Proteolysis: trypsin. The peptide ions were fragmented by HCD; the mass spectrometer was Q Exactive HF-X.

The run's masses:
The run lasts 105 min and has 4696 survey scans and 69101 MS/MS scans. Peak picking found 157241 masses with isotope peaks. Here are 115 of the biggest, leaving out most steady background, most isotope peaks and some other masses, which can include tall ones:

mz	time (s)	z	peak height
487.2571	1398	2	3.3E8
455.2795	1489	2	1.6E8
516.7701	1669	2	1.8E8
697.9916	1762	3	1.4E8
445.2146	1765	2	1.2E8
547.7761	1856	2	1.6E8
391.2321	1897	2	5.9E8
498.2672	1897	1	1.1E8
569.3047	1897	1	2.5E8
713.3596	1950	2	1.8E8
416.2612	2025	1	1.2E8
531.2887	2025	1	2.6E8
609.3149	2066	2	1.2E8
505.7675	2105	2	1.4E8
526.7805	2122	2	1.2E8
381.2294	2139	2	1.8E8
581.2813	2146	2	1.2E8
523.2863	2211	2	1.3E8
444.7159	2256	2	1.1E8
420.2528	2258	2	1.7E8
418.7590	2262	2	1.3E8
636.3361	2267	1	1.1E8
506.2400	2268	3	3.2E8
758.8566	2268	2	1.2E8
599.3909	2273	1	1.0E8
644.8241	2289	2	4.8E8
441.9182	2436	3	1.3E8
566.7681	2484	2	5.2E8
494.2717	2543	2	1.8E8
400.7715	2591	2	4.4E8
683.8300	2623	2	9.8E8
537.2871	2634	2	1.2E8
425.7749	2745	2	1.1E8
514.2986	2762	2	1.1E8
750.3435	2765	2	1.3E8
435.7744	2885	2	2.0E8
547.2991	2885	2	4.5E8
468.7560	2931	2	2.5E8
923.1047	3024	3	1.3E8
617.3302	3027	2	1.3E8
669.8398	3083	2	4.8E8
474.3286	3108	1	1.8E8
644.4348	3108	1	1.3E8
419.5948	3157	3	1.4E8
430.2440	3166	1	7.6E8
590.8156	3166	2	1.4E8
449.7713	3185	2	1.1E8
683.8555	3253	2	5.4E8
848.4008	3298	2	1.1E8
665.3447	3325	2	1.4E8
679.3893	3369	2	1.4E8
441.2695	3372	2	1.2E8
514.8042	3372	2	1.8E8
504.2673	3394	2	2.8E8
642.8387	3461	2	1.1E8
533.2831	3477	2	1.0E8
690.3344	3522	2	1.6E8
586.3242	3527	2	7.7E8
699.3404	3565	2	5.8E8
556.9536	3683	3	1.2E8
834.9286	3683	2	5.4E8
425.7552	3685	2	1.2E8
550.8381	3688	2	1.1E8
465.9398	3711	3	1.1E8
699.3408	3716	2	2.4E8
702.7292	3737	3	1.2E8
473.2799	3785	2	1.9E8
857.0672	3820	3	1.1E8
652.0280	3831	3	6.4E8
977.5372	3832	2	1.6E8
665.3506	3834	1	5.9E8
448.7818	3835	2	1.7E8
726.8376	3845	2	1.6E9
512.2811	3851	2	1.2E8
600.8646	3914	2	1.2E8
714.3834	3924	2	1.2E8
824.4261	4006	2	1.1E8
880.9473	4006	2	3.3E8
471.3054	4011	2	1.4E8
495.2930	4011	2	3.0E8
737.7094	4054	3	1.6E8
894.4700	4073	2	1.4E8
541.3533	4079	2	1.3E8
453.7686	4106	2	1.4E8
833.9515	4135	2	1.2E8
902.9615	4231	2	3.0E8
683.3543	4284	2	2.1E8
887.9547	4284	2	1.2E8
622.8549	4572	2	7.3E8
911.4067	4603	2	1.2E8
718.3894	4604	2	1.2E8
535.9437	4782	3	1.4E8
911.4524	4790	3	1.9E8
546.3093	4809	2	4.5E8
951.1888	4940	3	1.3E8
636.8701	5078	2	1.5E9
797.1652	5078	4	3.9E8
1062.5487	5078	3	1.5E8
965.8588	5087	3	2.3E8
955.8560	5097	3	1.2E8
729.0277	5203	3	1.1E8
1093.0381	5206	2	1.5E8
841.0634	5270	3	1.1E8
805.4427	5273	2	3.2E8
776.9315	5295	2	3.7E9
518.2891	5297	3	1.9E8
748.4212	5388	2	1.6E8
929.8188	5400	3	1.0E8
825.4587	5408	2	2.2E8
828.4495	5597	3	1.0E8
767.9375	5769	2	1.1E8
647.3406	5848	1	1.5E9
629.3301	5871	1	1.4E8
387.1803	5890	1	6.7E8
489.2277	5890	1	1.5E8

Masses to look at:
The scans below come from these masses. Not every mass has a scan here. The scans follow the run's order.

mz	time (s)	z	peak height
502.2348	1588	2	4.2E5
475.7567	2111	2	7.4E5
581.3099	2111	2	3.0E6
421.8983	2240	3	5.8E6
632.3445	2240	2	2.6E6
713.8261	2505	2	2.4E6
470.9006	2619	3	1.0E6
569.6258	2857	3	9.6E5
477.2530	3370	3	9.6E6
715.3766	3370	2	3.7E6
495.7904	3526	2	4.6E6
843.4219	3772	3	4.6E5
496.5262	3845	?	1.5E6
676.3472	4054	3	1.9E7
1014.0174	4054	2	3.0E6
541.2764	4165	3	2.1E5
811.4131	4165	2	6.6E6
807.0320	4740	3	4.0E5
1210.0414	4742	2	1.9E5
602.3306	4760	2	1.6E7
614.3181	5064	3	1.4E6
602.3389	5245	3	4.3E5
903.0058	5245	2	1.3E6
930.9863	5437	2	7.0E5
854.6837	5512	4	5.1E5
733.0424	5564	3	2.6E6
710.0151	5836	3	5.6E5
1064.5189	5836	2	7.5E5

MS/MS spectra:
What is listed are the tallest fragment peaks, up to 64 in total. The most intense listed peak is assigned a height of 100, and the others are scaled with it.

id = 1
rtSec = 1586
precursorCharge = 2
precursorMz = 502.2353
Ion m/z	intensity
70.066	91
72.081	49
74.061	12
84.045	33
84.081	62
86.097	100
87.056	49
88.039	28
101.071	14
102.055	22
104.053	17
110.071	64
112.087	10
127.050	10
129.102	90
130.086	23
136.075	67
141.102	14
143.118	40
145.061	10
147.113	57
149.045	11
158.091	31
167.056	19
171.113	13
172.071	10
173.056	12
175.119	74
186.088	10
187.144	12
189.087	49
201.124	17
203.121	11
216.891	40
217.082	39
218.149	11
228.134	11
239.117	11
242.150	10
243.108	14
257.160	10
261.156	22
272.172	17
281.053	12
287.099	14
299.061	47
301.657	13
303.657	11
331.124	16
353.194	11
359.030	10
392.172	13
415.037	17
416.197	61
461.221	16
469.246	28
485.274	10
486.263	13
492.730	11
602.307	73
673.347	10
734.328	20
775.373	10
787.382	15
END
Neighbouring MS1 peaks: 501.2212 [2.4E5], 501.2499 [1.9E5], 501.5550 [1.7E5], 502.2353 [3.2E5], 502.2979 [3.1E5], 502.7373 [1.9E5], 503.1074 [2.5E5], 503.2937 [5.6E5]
Peak labels:
P immonium: 70.066
E-H2O immonium: 84.045
L/I immonium: 86.097
N immonium: 87.056
E immonium: 102.055
R-NH3 immonium: 112.087
y_1-NH3: 158.091
y_1: 175.119
a_2: 189.087
b_2: 217.082
y_5^2: 301.657
b_3: 331.124
y_3: 392.172
y_5: 602.307
y_6: 673.347
y_7: 787.382
Peptide: SENAPLC[+57.0215]GR (98%)

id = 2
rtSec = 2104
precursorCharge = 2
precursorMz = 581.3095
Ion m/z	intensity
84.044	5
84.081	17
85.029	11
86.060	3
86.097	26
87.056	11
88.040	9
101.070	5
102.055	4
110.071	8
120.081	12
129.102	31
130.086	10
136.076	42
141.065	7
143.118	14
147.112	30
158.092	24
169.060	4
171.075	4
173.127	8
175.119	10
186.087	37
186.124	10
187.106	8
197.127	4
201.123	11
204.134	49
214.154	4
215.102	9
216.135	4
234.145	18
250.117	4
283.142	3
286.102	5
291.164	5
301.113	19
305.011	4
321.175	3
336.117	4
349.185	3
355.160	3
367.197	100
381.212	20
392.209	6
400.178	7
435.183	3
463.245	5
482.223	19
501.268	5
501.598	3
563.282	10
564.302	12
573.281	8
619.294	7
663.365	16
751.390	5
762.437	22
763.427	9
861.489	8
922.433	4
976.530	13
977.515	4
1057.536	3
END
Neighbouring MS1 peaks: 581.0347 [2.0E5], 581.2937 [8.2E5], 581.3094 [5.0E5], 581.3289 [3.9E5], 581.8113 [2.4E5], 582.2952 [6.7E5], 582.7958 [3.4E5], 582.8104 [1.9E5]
Peak labels:
K-NH3 immonium: 84.081
a_1: 87.056
D immonium: 88.040
y_1-H2O: 129.102
y_1-NH3: 130.086
y_1: 147.112
a_2: 158.092
b_2-NH3: 169.060
b_2: 186.087
y_2-H2O: 216.135
y_2: 234.145
y_3: 291.164
b_3: 301.113
y_4: 392.209
b_4: 400.178
y_5: 463.245
b_5-NH3: 482.223
y_6: 564.302
y_7: 663.365
y_8: 762.437
y_9: 861.489
y_10: 976.530
Peptide: NADVVVTATGSK (99%)

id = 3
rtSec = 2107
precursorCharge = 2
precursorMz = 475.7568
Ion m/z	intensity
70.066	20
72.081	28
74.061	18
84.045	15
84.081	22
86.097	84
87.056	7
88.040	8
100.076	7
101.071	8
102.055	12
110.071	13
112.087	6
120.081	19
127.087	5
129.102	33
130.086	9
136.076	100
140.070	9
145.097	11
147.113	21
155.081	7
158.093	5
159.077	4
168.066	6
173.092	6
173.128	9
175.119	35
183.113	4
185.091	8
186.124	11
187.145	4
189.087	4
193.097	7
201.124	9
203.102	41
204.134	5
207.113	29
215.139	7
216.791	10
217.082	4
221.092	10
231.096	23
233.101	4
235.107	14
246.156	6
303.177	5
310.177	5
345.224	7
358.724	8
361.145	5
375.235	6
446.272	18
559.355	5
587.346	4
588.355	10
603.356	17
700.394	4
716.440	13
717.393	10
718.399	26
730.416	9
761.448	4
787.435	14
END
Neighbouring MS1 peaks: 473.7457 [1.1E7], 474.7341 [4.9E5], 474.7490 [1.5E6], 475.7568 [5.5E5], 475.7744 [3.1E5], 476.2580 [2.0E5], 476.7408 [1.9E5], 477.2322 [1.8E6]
Peak labels:
V immonium: 72.081
T immonium: 74.061
L/I immonium: 86.097
N immonium: 87.056
R-NH3 immonium: 112.087
Y immonium: 136.076
y_1-NH3: 158.093
y_1: 175.119
a_2: 193.097
b_2: 221.092
y_3: 375.235
y_4: 446.272
y_5: 559.355
y_7: 730.416
y_8: 787.435
Peptide: YGGNIAVTR (99%)

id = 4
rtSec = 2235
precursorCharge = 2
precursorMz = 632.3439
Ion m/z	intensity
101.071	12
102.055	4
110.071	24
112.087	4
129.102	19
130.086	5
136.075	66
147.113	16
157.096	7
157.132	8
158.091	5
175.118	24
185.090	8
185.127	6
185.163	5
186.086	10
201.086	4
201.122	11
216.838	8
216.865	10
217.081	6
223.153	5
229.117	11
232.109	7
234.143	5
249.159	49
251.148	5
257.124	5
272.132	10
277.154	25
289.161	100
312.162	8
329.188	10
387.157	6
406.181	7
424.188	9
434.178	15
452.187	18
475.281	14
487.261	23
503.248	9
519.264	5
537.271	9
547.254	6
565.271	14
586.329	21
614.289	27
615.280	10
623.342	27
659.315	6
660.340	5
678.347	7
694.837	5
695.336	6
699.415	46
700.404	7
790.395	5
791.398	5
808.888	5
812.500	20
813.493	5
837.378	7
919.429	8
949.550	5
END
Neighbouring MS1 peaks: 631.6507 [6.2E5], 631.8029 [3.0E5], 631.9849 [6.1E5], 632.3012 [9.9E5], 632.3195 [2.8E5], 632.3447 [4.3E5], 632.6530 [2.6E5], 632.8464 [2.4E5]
Peak labels:
Q immonium: 101.071
a_1: 102.055
H immonium: 110.071
R-NH3 immonium: 112.087
y_1-NH3: 158.091
y_1: 175.118
y_3-NH3: 312.162
y_3: 329.188
b_4-H2O: 434.178
b_4: 452.187
y_9^2: 475.281
y_5: 487.261
b_5: 565.271
y_6: 586.329
precursor-H2O^2: 623.342
b_6-H2O: 660.340
y_7: 699.415
y_8: 812.500
y_9: 949.550
Peptide: EGQHIIVGTPGR (99%)

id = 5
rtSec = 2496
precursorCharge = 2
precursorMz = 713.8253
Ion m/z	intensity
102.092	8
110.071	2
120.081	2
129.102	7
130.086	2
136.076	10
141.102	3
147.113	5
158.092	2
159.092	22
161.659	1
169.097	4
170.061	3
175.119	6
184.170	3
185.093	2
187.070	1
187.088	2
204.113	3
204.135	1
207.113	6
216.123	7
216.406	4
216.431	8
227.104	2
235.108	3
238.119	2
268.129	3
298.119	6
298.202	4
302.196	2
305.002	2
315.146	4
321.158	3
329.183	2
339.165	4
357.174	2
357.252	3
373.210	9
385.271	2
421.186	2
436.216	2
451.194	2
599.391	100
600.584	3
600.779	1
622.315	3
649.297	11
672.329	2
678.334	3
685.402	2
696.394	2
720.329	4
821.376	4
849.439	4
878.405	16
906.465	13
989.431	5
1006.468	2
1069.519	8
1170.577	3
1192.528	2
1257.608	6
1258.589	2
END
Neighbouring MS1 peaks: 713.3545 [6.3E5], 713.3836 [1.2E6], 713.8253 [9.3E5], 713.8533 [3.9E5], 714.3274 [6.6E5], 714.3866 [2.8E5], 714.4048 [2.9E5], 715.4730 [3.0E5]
Peak labels:
y_1-H2O: 129.102
y_1-NH3: 130.086
Y immonium: 136.076
y_1: 147.113
W immonium: 159.092
a_2: 207.113
b_2: 235.108
b_3: 421.186
y_4: 451.194
y_6: 649.297
y_7: 720.329
y_8: 821.376
y_9: 878.405
y_10-NH3: 989.431
y_10: 1006.468
y_11: 1192.528
Peptide: AYWQGTAPTC[+57.0215]GSK (99%)

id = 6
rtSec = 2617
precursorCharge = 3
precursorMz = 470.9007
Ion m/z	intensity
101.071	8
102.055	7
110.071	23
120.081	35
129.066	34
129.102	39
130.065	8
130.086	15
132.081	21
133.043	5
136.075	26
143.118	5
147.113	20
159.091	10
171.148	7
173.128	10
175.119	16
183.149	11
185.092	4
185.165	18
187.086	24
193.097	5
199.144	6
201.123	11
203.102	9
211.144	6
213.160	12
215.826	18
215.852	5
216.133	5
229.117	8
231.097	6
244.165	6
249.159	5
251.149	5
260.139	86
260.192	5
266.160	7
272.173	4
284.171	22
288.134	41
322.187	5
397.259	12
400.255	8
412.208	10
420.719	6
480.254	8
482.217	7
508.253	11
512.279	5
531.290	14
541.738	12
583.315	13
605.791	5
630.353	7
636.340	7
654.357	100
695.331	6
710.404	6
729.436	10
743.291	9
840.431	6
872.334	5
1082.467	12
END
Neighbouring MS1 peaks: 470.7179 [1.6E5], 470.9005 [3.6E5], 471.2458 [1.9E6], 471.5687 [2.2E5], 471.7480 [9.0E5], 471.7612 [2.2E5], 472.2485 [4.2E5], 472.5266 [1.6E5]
Peak labels:
E immonium: 102.055
F immonium: 120.081
C(cam) immonium: 133.043
a_2: 173.128
y_1: 175.119
b_2: 201.123
y_2: 322.187
y_3: 482.217
y_8^2: 541.738
y_9^2: 605.791
y_5: 743.291
y_6: 872.334
y_8: 1082.467
Peptide: LSKPLEC[+57.0215]TC[+57.0215]FR (90%)

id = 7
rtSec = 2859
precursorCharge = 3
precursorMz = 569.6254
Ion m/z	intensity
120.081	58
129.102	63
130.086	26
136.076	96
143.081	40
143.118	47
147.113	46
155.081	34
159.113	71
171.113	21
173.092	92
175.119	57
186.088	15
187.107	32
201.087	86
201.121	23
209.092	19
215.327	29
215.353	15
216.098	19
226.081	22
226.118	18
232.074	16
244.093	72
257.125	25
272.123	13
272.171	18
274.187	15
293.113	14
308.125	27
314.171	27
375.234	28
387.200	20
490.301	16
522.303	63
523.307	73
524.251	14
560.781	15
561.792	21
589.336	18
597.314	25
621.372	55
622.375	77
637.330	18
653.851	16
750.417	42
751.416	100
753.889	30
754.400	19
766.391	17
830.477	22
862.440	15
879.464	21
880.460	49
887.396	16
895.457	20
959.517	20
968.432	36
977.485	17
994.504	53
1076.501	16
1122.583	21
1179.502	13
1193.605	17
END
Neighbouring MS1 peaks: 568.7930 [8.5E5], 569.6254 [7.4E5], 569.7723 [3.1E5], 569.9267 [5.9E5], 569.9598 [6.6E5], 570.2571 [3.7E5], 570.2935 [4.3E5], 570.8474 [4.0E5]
Peak labels:
y_1-H2O: 129.102
y_1-NH3: 130.086
Y immonium: 136.076
y_1: 147.113
a_2: 173.092
b_2: 201.087
b_3: 272.123
int. AEL: 314.171
y_9^2: 561.792
y_5: 589.336
y_10^2: 597.314
y_11^2: 653.851
y_13^2: 753.889
y_7: 830.477
y_8: 959.517
y_9: 1122.583
y_10: 1193.605
Peptide: AEAELAYELQANKEK (99%)

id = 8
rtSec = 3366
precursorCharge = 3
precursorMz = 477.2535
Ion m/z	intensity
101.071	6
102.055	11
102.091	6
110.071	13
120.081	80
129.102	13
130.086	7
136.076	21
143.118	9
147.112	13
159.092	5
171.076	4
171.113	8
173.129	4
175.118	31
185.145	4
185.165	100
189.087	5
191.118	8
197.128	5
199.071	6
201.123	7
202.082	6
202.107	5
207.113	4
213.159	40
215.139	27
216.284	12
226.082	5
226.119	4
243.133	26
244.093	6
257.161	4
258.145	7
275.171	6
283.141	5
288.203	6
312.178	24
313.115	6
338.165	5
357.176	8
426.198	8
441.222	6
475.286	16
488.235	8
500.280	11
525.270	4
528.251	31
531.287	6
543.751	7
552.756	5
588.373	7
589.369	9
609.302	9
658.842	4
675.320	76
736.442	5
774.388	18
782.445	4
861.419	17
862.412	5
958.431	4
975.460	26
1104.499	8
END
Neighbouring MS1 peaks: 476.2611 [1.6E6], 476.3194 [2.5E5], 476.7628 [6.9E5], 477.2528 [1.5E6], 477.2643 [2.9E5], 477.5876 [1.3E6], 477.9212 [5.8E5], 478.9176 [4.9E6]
Peak labels:
E immonium: 102.055
H immonium: 110.071
F immonium: 120.081
y_1: 175.118
a_2: 185.165
int. NS: 202.082
b_2: 213.159
int. LE-CO: 215.139
int. EN-H2O: 226.082
int. LE: 243.133
int. EN: 244.093
y_2: 312.178
y_5^2: 338.165
int. LEN: 357.176
y_3: 441.222
y_8^2: 488.235
y_4: 528.251
y_9-H2O^2: 543.751
y_9^2: 552.756
y_10^2: 609.302
y_5: 675.320
y_6: 774.388
y_7: 861.419
y_8-NH3: 958.431
y_8: 975.460
y_9: 1104.499
Peptide: IVLENSVFSEHR (99%)

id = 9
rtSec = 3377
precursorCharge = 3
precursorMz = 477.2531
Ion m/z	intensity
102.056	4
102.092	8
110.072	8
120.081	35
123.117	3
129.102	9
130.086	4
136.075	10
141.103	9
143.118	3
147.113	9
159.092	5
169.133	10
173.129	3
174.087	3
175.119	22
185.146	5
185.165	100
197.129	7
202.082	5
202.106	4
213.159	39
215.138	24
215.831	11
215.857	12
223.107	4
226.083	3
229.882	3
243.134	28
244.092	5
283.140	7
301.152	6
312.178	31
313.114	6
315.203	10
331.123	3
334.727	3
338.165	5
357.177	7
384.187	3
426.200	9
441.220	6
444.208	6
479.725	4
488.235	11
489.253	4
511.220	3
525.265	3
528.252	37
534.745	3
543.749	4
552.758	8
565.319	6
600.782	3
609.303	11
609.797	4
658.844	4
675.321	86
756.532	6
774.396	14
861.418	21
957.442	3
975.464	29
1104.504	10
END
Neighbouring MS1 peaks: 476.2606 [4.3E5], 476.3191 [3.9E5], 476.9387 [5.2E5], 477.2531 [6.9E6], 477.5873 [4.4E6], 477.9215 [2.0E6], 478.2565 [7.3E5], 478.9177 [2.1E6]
Same precursor as scan 8 and at about the same time. The peaks in common include scan 8's y_5^2, y_6, y_7, y_8, y_8^2, y_9, y_9^2 and y_10^2.
Peak labels:
E immonium: 102.056
H immonium: 110.072
F immonium: 120.081
int. NS-CO: 174.087
y_1: 175.119
a_2: 185.165
int. NS: 202.082
b_2: 213.159
int. LE-CO: 215.138
int. EN-H2O: 226.083
int. LE: 243.134
int. EN: 244.092
int. NSV-H2O: 283.140
int. NSV: 301.152
y_2: 312.178
int. ENS-H2O: 313.114
int. ENS: 331.123
y_5^2: 338.165
int. LEN: 357.177
y_3: 441.220
int. LENS: 444.208
y_8-NH3^2: 479.725
y_8^2: 488.235
y_4-NH3: 511.220
y_4: 528.252
y_9-H2O^2: 543.749
y_9^2: 552.758
y_10-NH3^2: 600.782
y_10^2: 609.303
y_5: 675.321
y_6: 774.396
y_7: 861.418
y_8: 975.464
y_9: 1104.504
Peptide: IVLENSVFSEHR (99%)

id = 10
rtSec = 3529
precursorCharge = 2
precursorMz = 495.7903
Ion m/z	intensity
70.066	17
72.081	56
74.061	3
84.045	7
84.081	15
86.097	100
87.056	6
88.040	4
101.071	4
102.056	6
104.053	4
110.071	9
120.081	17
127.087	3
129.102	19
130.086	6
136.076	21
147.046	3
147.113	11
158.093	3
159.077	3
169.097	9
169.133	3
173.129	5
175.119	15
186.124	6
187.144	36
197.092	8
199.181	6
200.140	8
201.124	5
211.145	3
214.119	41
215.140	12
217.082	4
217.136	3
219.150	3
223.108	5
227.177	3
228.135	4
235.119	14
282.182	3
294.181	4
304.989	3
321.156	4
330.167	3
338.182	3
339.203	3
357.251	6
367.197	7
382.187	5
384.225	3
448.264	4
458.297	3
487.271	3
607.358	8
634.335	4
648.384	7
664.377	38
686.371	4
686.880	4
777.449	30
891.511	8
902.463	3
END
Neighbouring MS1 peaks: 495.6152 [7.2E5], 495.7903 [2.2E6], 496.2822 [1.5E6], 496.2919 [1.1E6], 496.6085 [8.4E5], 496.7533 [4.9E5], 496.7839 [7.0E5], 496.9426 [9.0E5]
Peak labels:
V immonium: 72.081
L/I immonium: 86.097
N immonium: 87.056
Y immonium: 136.076
y_1-NH3: 158.093
y_1: 175.119
a_2: 186.124
b_2-NH3: 197.092
int. NL-CO: 200.140
b_2: 214.119
int. NL: 228.135
y_2-NH3: 321.156
y_2: 338.182
b_4-NH3: 367.197
b_4: 384.225
precursor-NH3^2: 487.271
y_5: 607.358
y_6: 664.377
y_8: 891.511
Peptide: VNLGIGVYR (99%)

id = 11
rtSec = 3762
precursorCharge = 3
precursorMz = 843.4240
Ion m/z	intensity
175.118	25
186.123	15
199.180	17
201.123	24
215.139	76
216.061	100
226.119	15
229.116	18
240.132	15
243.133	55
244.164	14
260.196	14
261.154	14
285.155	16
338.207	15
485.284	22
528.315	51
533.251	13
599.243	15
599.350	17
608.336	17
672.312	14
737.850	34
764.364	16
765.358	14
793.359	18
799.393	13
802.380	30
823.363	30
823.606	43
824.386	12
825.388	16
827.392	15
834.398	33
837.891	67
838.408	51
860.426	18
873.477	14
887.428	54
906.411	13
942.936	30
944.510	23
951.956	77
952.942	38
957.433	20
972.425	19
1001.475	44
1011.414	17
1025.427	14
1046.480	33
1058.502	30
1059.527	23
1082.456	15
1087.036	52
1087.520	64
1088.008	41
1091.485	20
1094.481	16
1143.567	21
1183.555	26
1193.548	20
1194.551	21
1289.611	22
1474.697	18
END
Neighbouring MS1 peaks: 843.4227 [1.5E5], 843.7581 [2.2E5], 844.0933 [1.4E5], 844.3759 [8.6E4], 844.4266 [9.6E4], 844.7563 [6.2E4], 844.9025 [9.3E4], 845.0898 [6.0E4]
Peak labels:
y_2-NH3: 201.123
a_2: 215.139
b_2: 243.133
int. LGN: 285.155
b_3-H2O: 338.207
b_6-H2O: 608.336
y_13^2: 737.850
y_14-H2O^2: 793.359
y_14^2: 802.380
y_15^2: 837.891
y_16^2: 887.428
y_17-H2O^2: 942.936
y_17^2: 951.956
y_18^2: 1001.475
y_19^2: 1058.502
y_9: 1059.527
y_20^2: 1087.036
y_21^2: 1143.567
y_11: 1289.611
y_13: 1474.697
Peptide: ELLGNVEVAEGQTEED[+14.0157]ALRDQAK (25%) or ELLGNVEVAEGQTEEDALRD[+14.0157]QAK (25%) or ELLGNVEVAEGQTEE[+14.0157]DALRDQAK (15%) or ELLGNVEVAEGQTEEDALR[+14.0157]DQAK (15%)

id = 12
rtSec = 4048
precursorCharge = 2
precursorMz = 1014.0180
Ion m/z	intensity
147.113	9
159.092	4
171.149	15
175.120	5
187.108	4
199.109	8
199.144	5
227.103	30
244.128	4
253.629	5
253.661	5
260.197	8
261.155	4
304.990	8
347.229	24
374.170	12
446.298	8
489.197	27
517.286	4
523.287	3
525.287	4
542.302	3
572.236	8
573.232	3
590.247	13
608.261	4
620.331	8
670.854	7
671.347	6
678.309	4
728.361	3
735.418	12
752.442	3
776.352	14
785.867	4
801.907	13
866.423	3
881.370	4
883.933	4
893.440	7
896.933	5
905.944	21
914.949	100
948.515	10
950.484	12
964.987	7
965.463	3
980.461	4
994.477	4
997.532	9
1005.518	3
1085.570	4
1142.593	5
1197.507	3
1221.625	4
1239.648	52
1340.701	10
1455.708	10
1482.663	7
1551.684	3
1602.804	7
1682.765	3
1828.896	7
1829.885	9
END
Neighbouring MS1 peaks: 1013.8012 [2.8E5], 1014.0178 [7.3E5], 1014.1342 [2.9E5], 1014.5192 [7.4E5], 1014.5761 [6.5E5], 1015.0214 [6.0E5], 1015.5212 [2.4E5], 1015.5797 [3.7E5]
Peak labels:
y_1: 147.113
W immonium: 159.092
a_2: 171.149
int. VS: 187.108
int. TP: 199.109
b_2: 199.144
int. PE: 227.103
y_2: 260.197
y_3: 347.229
int. PEF: 374.170
y_4: 446.298
int. PEFD: 489.197
int. PEFDT: 590.247
y_11^2: 620.331
y_12^2: 670.854
y_13^2: 728.361
y_14^2: 801.907
y_15^2: 866.423
y_16-H2O^2: 905.944
y_16^2: 914.949
y_8: 948.515
precursor-NH3^2: 1005.518
y_9: 1085.570
y_10: 1142.593
y_11-H2O: 1221.625
y_11: 1239.648
y_12: 1340.701
y_13: 1455.708
y_14: 1602.804
y_16: 1828.896
y_16 iso1: 1829.885
Peptide: VVPEFDTPGHTQSWVSIK (99%)

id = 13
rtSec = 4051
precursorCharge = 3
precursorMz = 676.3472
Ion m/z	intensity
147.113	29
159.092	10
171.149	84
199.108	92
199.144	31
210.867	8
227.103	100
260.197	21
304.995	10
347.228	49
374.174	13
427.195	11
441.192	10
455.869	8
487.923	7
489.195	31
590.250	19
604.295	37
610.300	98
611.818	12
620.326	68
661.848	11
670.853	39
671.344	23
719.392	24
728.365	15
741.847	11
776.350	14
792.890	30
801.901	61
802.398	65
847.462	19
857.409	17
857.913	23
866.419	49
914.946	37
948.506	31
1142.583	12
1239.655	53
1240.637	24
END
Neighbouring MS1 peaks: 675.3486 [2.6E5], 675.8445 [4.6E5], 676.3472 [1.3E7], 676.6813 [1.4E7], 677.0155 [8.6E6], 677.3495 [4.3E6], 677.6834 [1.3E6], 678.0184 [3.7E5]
Same neutral mass as scan 12, at another charge and at about the same time. Shared peaks include that scan's y_10, y_11, y_11^2, y_12^2, y_13^2, y_14^2, y_15^2 and y_16^2.
Peak labels:
y_1: 147.113
W immonium: 159.092
a_2: 171.149
int. TP: 199.108
b_2: 199.144
int. PE: 227.103
y_2: 260.197
y_3: 347.228
int. PEF: 374.174
int. PEFD: 489.195
y_16^3: 610.300
y_11-NH3^2: 611.818
y_11^2: 620.326
y_12-H2O^2: 661.848
y_12^2: 670.853
y_13^2: 728.365
y_14-H2O^2: 792.890
y_14^2: 801.901
y_14^2 iso1: 802.398
y_7: 847.462
y_15-H2O^2: 857.409
y_15-NH3^2: 857.913
y_15^2: 866.419
y_16^2: 914.946
y_8: 948.506
y_10: 1142.583
y_11: 1239.655
Peptide: VVPEFDTPGHTQSWVSIK (99%)

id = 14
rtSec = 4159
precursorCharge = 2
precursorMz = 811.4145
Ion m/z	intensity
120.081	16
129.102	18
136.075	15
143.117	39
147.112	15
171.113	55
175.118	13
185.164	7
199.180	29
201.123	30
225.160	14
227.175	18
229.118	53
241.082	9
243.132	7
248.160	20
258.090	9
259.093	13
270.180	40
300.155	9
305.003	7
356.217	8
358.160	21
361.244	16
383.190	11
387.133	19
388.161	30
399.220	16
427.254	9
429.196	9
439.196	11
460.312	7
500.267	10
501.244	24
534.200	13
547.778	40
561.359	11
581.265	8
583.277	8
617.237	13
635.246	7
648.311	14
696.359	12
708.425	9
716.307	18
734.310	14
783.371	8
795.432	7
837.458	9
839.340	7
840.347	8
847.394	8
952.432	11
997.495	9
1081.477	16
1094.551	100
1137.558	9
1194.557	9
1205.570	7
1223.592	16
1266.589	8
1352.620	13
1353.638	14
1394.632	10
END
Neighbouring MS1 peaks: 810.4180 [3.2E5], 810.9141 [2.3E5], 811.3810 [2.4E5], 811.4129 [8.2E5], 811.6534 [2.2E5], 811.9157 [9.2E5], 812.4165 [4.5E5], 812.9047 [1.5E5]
Peak labels:
F immonium: 120.081
y_1-H2O: 129.102
a_2: 143.117
y_1: 147.112
b_2: 171.113
int. TV: 201.123
int. VE: 229.118
int. EE-H2O: 241.082
y_2: 248.160
int. PC[+57.0215]: 258.090
int. EE: 259.093
b_3: 270.180
int. VEE: 358.160
y_3: 361.244
int. EPC[+57.0215]: 387.133
b_4: 399.220
y_4: 460.312
int. PC[+57.0215]EF: 534.200
y_9^2: 547.778
y_5: 561.359
int. PC[+57.0215]EFT: 635.246
y_6: 708.425
y_7: 837.458
y_8: 997.495
y_9: 1094.551
y_10-H2O: 1205.570
y_10: 1223.592
y_11: 1352.620
Peptide: GIVEEPC[+57.0215]EFTVITK (99%)

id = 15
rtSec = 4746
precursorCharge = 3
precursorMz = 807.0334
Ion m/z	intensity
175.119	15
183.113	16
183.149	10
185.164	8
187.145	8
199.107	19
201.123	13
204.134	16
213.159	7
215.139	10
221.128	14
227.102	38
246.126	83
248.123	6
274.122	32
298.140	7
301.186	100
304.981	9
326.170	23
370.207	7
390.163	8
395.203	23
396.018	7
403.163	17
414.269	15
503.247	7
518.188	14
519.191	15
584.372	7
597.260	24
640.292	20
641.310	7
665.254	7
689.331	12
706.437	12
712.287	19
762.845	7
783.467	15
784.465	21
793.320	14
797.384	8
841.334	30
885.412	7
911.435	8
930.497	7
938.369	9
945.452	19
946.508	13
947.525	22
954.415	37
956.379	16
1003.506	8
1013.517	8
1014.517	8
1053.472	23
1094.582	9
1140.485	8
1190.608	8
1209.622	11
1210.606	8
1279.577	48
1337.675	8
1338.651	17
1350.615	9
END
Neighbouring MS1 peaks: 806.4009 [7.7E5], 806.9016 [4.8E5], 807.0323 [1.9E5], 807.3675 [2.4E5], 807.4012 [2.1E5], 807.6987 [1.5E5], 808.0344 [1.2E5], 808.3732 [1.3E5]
Peak labels:
y_1: 175.119
a_2: 221.128
int. APE: 298.140
int. PEV: 326.170
int. PEY: 390.163
y_3: 395.203
int. PEYL: 503.247
y_5: 597.260
y_11^2: 640.292
y_6: 712.287
b_7: 793.320
y_7: 841.334
b_8-H2O: 938.369
y_8: 954.415
b_8: 956.379
y_9: 1053.472
y_11: 1279.577
y_12: 1350.615
Peptide: TFC[+57.0215]GTPEYLAPEVLEDSDYGR (99%)

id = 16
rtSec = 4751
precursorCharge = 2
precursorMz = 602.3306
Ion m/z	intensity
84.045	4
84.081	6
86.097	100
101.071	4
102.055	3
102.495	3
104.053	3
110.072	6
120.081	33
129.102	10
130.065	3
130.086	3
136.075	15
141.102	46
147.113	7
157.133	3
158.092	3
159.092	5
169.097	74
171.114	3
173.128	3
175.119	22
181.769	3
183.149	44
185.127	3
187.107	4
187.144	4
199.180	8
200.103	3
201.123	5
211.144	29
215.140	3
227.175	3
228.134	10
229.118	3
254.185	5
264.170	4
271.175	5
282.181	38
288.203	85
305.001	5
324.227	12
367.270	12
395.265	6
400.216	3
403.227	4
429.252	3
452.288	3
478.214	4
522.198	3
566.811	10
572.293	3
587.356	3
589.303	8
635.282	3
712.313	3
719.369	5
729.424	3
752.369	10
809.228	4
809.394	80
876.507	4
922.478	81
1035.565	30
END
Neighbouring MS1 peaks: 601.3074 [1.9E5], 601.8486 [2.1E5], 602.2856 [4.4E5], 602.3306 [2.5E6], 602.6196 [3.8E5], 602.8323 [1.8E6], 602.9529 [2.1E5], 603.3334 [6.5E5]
Peak labels:
L/I immonium: 86.097
Y immonium: 136.075
a_2: 141.102
y_1-NH3: 158.092
W immonium: 159.092
b_2: 169.097
int. LG: 171.114
y_1: 175.119
int. PI-CO: 183.149
int. IL-CO: 199.180
int. N[+0.9840]I-CO: 201.123
int. PI: 211.144
int. IL: 227.175
int. N[+0.9840]I: 229.118
a_3: 254.185
b_3-H2O: 264.170
y_2-NH3: 271.175
b_3: 282.181
y_2: 288.203
int. PIL: 324.227
a_4: 367.270
b_4: 395.265
y_3: 403.227
b_5: 452.288
int. GYWN[+0.9840]: 522.198
y_9^2: 566.811
y_4: 589.303
y_5: 752.369
y_6: 809.394
y_7: 922.478
y_8: 1035.565
Peptide: APILGYWN[+0.9840]IR (99%)

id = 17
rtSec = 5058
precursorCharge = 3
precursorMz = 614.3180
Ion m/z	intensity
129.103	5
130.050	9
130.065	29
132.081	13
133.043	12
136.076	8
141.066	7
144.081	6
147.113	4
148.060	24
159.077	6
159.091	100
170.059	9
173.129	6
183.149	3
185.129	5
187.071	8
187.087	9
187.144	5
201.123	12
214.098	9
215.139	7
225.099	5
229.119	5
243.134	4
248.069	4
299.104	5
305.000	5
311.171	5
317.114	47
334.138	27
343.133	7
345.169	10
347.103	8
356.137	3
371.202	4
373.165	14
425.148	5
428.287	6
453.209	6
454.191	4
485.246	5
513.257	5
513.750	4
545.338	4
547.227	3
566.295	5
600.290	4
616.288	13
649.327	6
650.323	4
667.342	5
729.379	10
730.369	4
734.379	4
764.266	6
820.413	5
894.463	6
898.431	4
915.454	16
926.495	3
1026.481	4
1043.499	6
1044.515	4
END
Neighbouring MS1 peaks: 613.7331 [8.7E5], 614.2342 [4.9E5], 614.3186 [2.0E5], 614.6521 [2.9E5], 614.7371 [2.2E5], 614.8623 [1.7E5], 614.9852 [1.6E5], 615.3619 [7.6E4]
Peak labels:
y_1-H2O: 129.103
y_1: 147.113
W immonium: 159.091
b_2-H2O: 225.099
y_3: 371.202
b_4-H2O: 453.209
b_4-NH3: 454.191
y_4: 485.246
y_8-H2O^2: 513.257
y_8-NH3^2: 513.750
b_5-H2O: 566.295
y_5: 616.288
b_6-H2O: 667.342
y_6: 729.379
y_12-H2O^2: 734.379
y_7-NH3: 898.431
y_7: 915.454
b_8: 926.495
y_8-NH3: 1026.481
y_8: 1043.499
Peptide: QNIDITLQWLMNHSK (99%)

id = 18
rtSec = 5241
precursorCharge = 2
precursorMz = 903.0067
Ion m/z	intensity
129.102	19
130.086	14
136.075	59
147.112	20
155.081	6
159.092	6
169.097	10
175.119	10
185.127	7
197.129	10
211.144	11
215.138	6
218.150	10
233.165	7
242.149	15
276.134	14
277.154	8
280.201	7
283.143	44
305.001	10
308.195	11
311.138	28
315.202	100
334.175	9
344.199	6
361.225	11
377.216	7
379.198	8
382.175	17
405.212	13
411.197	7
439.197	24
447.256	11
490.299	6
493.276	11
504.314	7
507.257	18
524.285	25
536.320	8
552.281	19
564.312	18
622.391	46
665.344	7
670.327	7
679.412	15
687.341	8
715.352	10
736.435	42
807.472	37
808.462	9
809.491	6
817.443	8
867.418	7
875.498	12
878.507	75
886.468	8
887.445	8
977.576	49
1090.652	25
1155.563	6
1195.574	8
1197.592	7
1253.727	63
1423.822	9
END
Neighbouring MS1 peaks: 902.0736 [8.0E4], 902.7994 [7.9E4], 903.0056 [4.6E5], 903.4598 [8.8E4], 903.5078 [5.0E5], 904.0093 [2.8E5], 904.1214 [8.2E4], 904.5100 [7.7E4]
Peak labels:
y_1-H2O: 129.102
y_1-NH3: 130.086
Y immonium: 136.075
y_1: 147.112
int. GP: 155.081
int. PA: 169.097
int. PI: 211.144
y_2: 218.150
int. AGI: 242.149
int. FAG: 276.134
int. IY: 277.154
a_2: 283.143
int. PPI: 308.195
b_2: 311.138
y_3: 315.202
int. GIY: 334.175
b_3: 382.175
int. AGIY: 405.212
b_4: 439.197
int. GIYL: 447.256
a_5: 524.285
b_5: 552.281
y_6: 622.391
y_7: 679.412
b_6: 715.352
y_8: 736.435
y_9: 807.472
y_10: 878.507
y_11: 977.576
y_12: 1090.652
y_13: 1253.727
y_15: 1423.822
Peptide: YFAGIYLVAAGGPPIPAK (99%)

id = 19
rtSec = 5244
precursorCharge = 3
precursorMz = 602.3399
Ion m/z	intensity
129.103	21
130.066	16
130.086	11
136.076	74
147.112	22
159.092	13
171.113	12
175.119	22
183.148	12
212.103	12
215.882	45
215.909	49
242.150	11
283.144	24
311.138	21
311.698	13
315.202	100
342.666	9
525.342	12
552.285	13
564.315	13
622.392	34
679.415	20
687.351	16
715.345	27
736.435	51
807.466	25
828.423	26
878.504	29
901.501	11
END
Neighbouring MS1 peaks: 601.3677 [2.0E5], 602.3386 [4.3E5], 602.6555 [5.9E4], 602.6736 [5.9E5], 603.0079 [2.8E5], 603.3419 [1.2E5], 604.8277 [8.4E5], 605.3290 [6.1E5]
The same neutral mass as scan 18, at another charge and at about the same time. The peaks in common include scan 18's b_6, y_1, y_3, y_6, y_7, y_8, y_9 and y_10.
Peak labels:
y_1-H2O: 129.103
y_1-NH3: 130.086
Y immonium: 136.076
y_1: 147.112
int. GI: 171.113
int. GGP: 212.103
int. AGI: 242.150
a_2: 283.144
b_2: 311.138
y_6^2: 311.698
y_3: 315.202
y_5: 525.342
b_5: 552.285
y_6: 622.392
y_7: 679.415
a_6: 687.351
b_6: 715.345
y_8: 736.435
y_9: 807.466
b_7: 828.423
y_10: 878.504
Peptide: YFAGIYLVAAGGPPIPAK (99%)

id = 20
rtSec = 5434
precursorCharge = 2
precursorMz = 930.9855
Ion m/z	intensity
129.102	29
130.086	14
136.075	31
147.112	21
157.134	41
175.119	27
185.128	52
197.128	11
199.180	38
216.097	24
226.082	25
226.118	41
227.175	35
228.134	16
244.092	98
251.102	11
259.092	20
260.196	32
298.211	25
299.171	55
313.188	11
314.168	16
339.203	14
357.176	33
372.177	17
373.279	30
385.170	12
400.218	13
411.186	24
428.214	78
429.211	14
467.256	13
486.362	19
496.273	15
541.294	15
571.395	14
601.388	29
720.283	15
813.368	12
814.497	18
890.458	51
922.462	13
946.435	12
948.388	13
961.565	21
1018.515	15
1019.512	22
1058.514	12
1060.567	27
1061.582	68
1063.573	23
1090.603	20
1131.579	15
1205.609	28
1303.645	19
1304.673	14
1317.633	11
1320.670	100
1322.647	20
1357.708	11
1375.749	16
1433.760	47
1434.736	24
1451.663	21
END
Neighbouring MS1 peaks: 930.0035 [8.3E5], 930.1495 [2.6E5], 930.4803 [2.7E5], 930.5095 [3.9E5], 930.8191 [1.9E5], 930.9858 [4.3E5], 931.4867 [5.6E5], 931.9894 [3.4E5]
Peak labels:
y_1-H2O: 129.102
y_1-NH3: 130.086
y_1: 147.112
a_2: 157.134
b_2: 185.128
y_2: 260.196
b_3: 299.171
int. LNE: 357.176
y_3: 373.279
a_4: 400.218
b_4-NH3: 411.186
b_4: 428.214
y_4: 486.362
b_5: 541.294
y_5: 601.388
y_7: 814.497
precursor-NH3^2: 922.462
y_8: 961.565
y_9: 1090.603
y_11-NH3: 1303.645
y_11: 1320.670
y_12: 1433.760
Peptide: ALNEIDDEFNVDIILK (99%)

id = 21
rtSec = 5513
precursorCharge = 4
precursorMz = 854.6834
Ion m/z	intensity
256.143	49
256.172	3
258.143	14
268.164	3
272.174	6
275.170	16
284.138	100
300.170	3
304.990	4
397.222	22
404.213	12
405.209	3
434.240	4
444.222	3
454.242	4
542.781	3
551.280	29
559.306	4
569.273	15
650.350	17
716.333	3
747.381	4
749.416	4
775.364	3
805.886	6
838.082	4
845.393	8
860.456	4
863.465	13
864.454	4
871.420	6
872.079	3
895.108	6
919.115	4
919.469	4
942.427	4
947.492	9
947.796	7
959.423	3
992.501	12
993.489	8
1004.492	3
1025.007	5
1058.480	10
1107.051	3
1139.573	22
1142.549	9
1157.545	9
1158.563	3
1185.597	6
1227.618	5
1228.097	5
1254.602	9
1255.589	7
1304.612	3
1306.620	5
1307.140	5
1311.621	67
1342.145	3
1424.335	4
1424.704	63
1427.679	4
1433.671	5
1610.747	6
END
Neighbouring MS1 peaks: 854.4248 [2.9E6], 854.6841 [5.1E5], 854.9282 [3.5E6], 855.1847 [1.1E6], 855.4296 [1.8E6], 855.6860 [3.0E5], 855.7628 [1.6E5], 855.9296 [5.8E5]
Peak labels:
int. PW-CO: 256.143
y_3-NH3: 258.143
int. WL-CO: 272.174
y_3: 275.170
int. PW: 284.138
int. WL: 300.170
int. PWL: 397.222
y_4: 404.213
int. PWLG: 454.242
y_5: 551.280
int. PWLGD: 569.273
y_6: 650.350
y_7: 749.416
y_14^2: 805.886
y_8: 863.465
y_9: 992.501
y_10: 1139.573
y_11: 1254.602
y_12: 1311.621
y_13: 1424.704
Peptide: GSPNVLTPRHSEGFARPWLGDFENVVFEAGK selected as M+2 (85%)

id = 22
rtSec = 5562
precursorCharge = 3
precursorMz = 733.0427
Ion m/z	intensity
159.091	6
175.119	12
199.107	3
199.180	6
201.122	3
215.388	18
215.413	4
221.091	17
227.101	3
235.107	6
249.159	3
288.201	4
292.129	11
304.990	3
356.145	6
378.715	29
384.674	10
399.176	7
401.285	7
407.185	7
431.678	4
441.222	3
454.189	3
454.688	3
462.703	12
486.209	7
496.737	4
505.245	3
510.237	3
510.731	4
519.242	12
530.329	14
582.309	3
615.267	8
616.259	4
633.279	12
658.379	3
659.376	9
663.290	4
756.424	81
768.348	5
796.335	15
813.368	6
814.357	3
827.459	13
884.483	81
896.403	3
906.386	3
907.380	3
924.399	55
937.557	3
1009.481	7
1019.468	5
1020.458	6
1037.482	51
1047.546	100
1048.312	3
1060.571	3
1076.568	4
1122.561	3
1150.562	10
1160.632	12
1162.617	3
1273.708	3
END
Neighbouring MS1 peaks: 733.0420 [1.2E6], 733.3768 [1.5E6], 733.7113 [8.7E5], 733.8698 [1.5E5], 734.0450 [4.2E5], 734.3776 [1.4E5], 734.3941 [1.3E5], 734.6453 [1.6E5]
Peak labels:
y_1: 175.119
int. PE-CO: 199.107
int. YG: 221.091
int. PE: 227.101
int. SF: 235.107
y_2: 288.201
int. YQ: 292.129
int. PEE: 356.145
y_6^2: 378.715
b_3: 399.176
y_3: 401.285
b_7-NH3^2: 454.189
b_7-NH3^2 iso1: 454.688
b_7^2: 462.703
b_4: 486.209
b_8-H2O^2: 510.237
b_8-NH3^2: 510.731
b_8^2: 519.242
y_4: 530.329
int. PEELL: 582.309
b_5-H2O: 615.267
b_5-NH3: 616.259
b_5: 633.279
y_5: 659.376
y_6: 756.424
a_6: 768.348
b_6: 796.335
y_7: 827.459
y_8: 884.483
a_7: 896.403
b_7-H2O: 906.386
b_7-NH3: 907.380
b_7: 924.399
a_8: 1009.481
b_8-H2O: 1019.468
b_8-NH3: 1020.458
b_8: 1037.482
y_9: 1047.546
b_9: 1150.562
y_10: 1160.632
y_11: 1273.708
Peptide: NFHSFYQLIYGAPEELLR (99%)

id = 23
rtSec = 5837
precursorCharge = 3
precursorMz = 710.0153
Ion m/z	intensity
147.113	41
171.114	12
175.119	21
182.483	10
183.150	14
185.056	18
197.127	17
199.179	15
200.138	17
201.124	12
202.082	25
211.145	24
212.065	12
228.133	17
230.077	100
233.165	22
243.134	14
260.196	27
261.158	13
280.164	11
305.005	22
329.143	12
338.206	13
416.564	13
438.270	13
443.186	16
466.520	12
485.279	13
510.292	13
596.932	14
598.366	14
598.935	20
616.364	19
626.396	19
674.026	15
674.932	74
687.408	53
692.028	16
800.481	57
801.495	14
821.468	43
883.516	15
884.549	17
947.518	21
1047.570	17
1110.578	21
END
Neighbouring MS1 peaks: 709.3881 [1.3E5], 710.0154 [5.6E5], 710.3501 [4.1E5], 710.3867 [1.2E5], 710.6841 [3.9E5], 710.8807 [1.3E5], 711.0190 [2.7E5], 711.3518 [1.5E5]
Peak labels:
y_1: 147.113
int. NI-CO: 200.138
a_2: 202.082
b_2-H2O: 212.065
int. NI: 228.133
b_2: 230.077
int. IE: 243.134
y_2: 260.196
b_3: 329.143
b_4: 443.186
y_5: 616.364
y_6: 687.408
y_7: 800.481
y_8-CH4SO: 883.516
y_8: 947.518
y_9: 1110.578
Peptide: DNVNIEDAFYM[+15.9949]LAQDILK (99%)

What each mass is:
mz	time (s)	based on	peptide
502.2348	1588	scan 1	SENAPLC[+57.0215]GR
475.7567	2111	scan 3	YGGNIAVTR
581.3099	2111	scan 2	NADVVVTATGSK
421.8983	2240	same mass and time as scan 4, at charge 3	EGQHIIVGTPGR
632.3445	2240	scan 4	EGQHIIVGTPGR
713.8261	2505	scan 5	AYWQGTAPTC[+57.0215]GSK
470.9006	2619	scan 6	LSKPLEC[+57.0215]TC[+57.0215]FR
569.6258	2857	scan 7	AEAELAYELQANKEK
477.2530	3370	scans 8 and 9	IVLENSVFSEHR
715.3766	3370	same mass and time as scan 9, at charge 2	IVLENSVFSEHR
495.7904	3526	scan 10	VNLGIGVYR
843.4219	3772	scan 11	ELLGNVEVAEGQTEED[+14.0157]ALRDQAK (site uncertain)
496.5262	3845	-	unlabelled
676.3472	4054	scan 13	VVPEFDTPGHTQSWVSIK
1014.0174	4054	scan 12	VVPEFDTPGHTQSWVSIK
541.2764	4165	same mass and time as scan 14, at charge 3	GIVEEPC[+57.0215]EFTVITK
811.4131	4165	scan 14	GIVEEPC[+57.0215]EFTVITK
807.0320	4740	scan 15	TFC[+57.0215]GTPEYLAPEVLEDSDYGR
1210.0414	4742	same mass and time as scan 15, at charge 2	TFC[+57.0215]GTPEYLAPEVLEDSDYGR
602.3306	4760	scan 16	APILGYWN[+0.9840]IR
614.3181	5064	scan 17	QNIDITLQWLMNHSK
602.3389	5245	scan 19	YFAGIYLVAAGGPPIPAK
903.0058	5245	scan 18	YFAGIYLVAAGGPPIPAK
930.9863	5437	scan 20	ALNEIDDEFNVDIILK
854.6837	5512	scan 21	GSPNVLTPRHSEGFARPWLGDFENVVFEAGK selected as M+2
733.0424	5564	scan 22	NFHSFYQLIYGAPEELLR
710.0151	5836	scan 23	DNVNIEDAFYM[+15.9949]LAQDILK
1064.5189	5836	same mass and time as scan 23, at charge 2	DNVNIEDAFYM[+15.9949]LAQDILK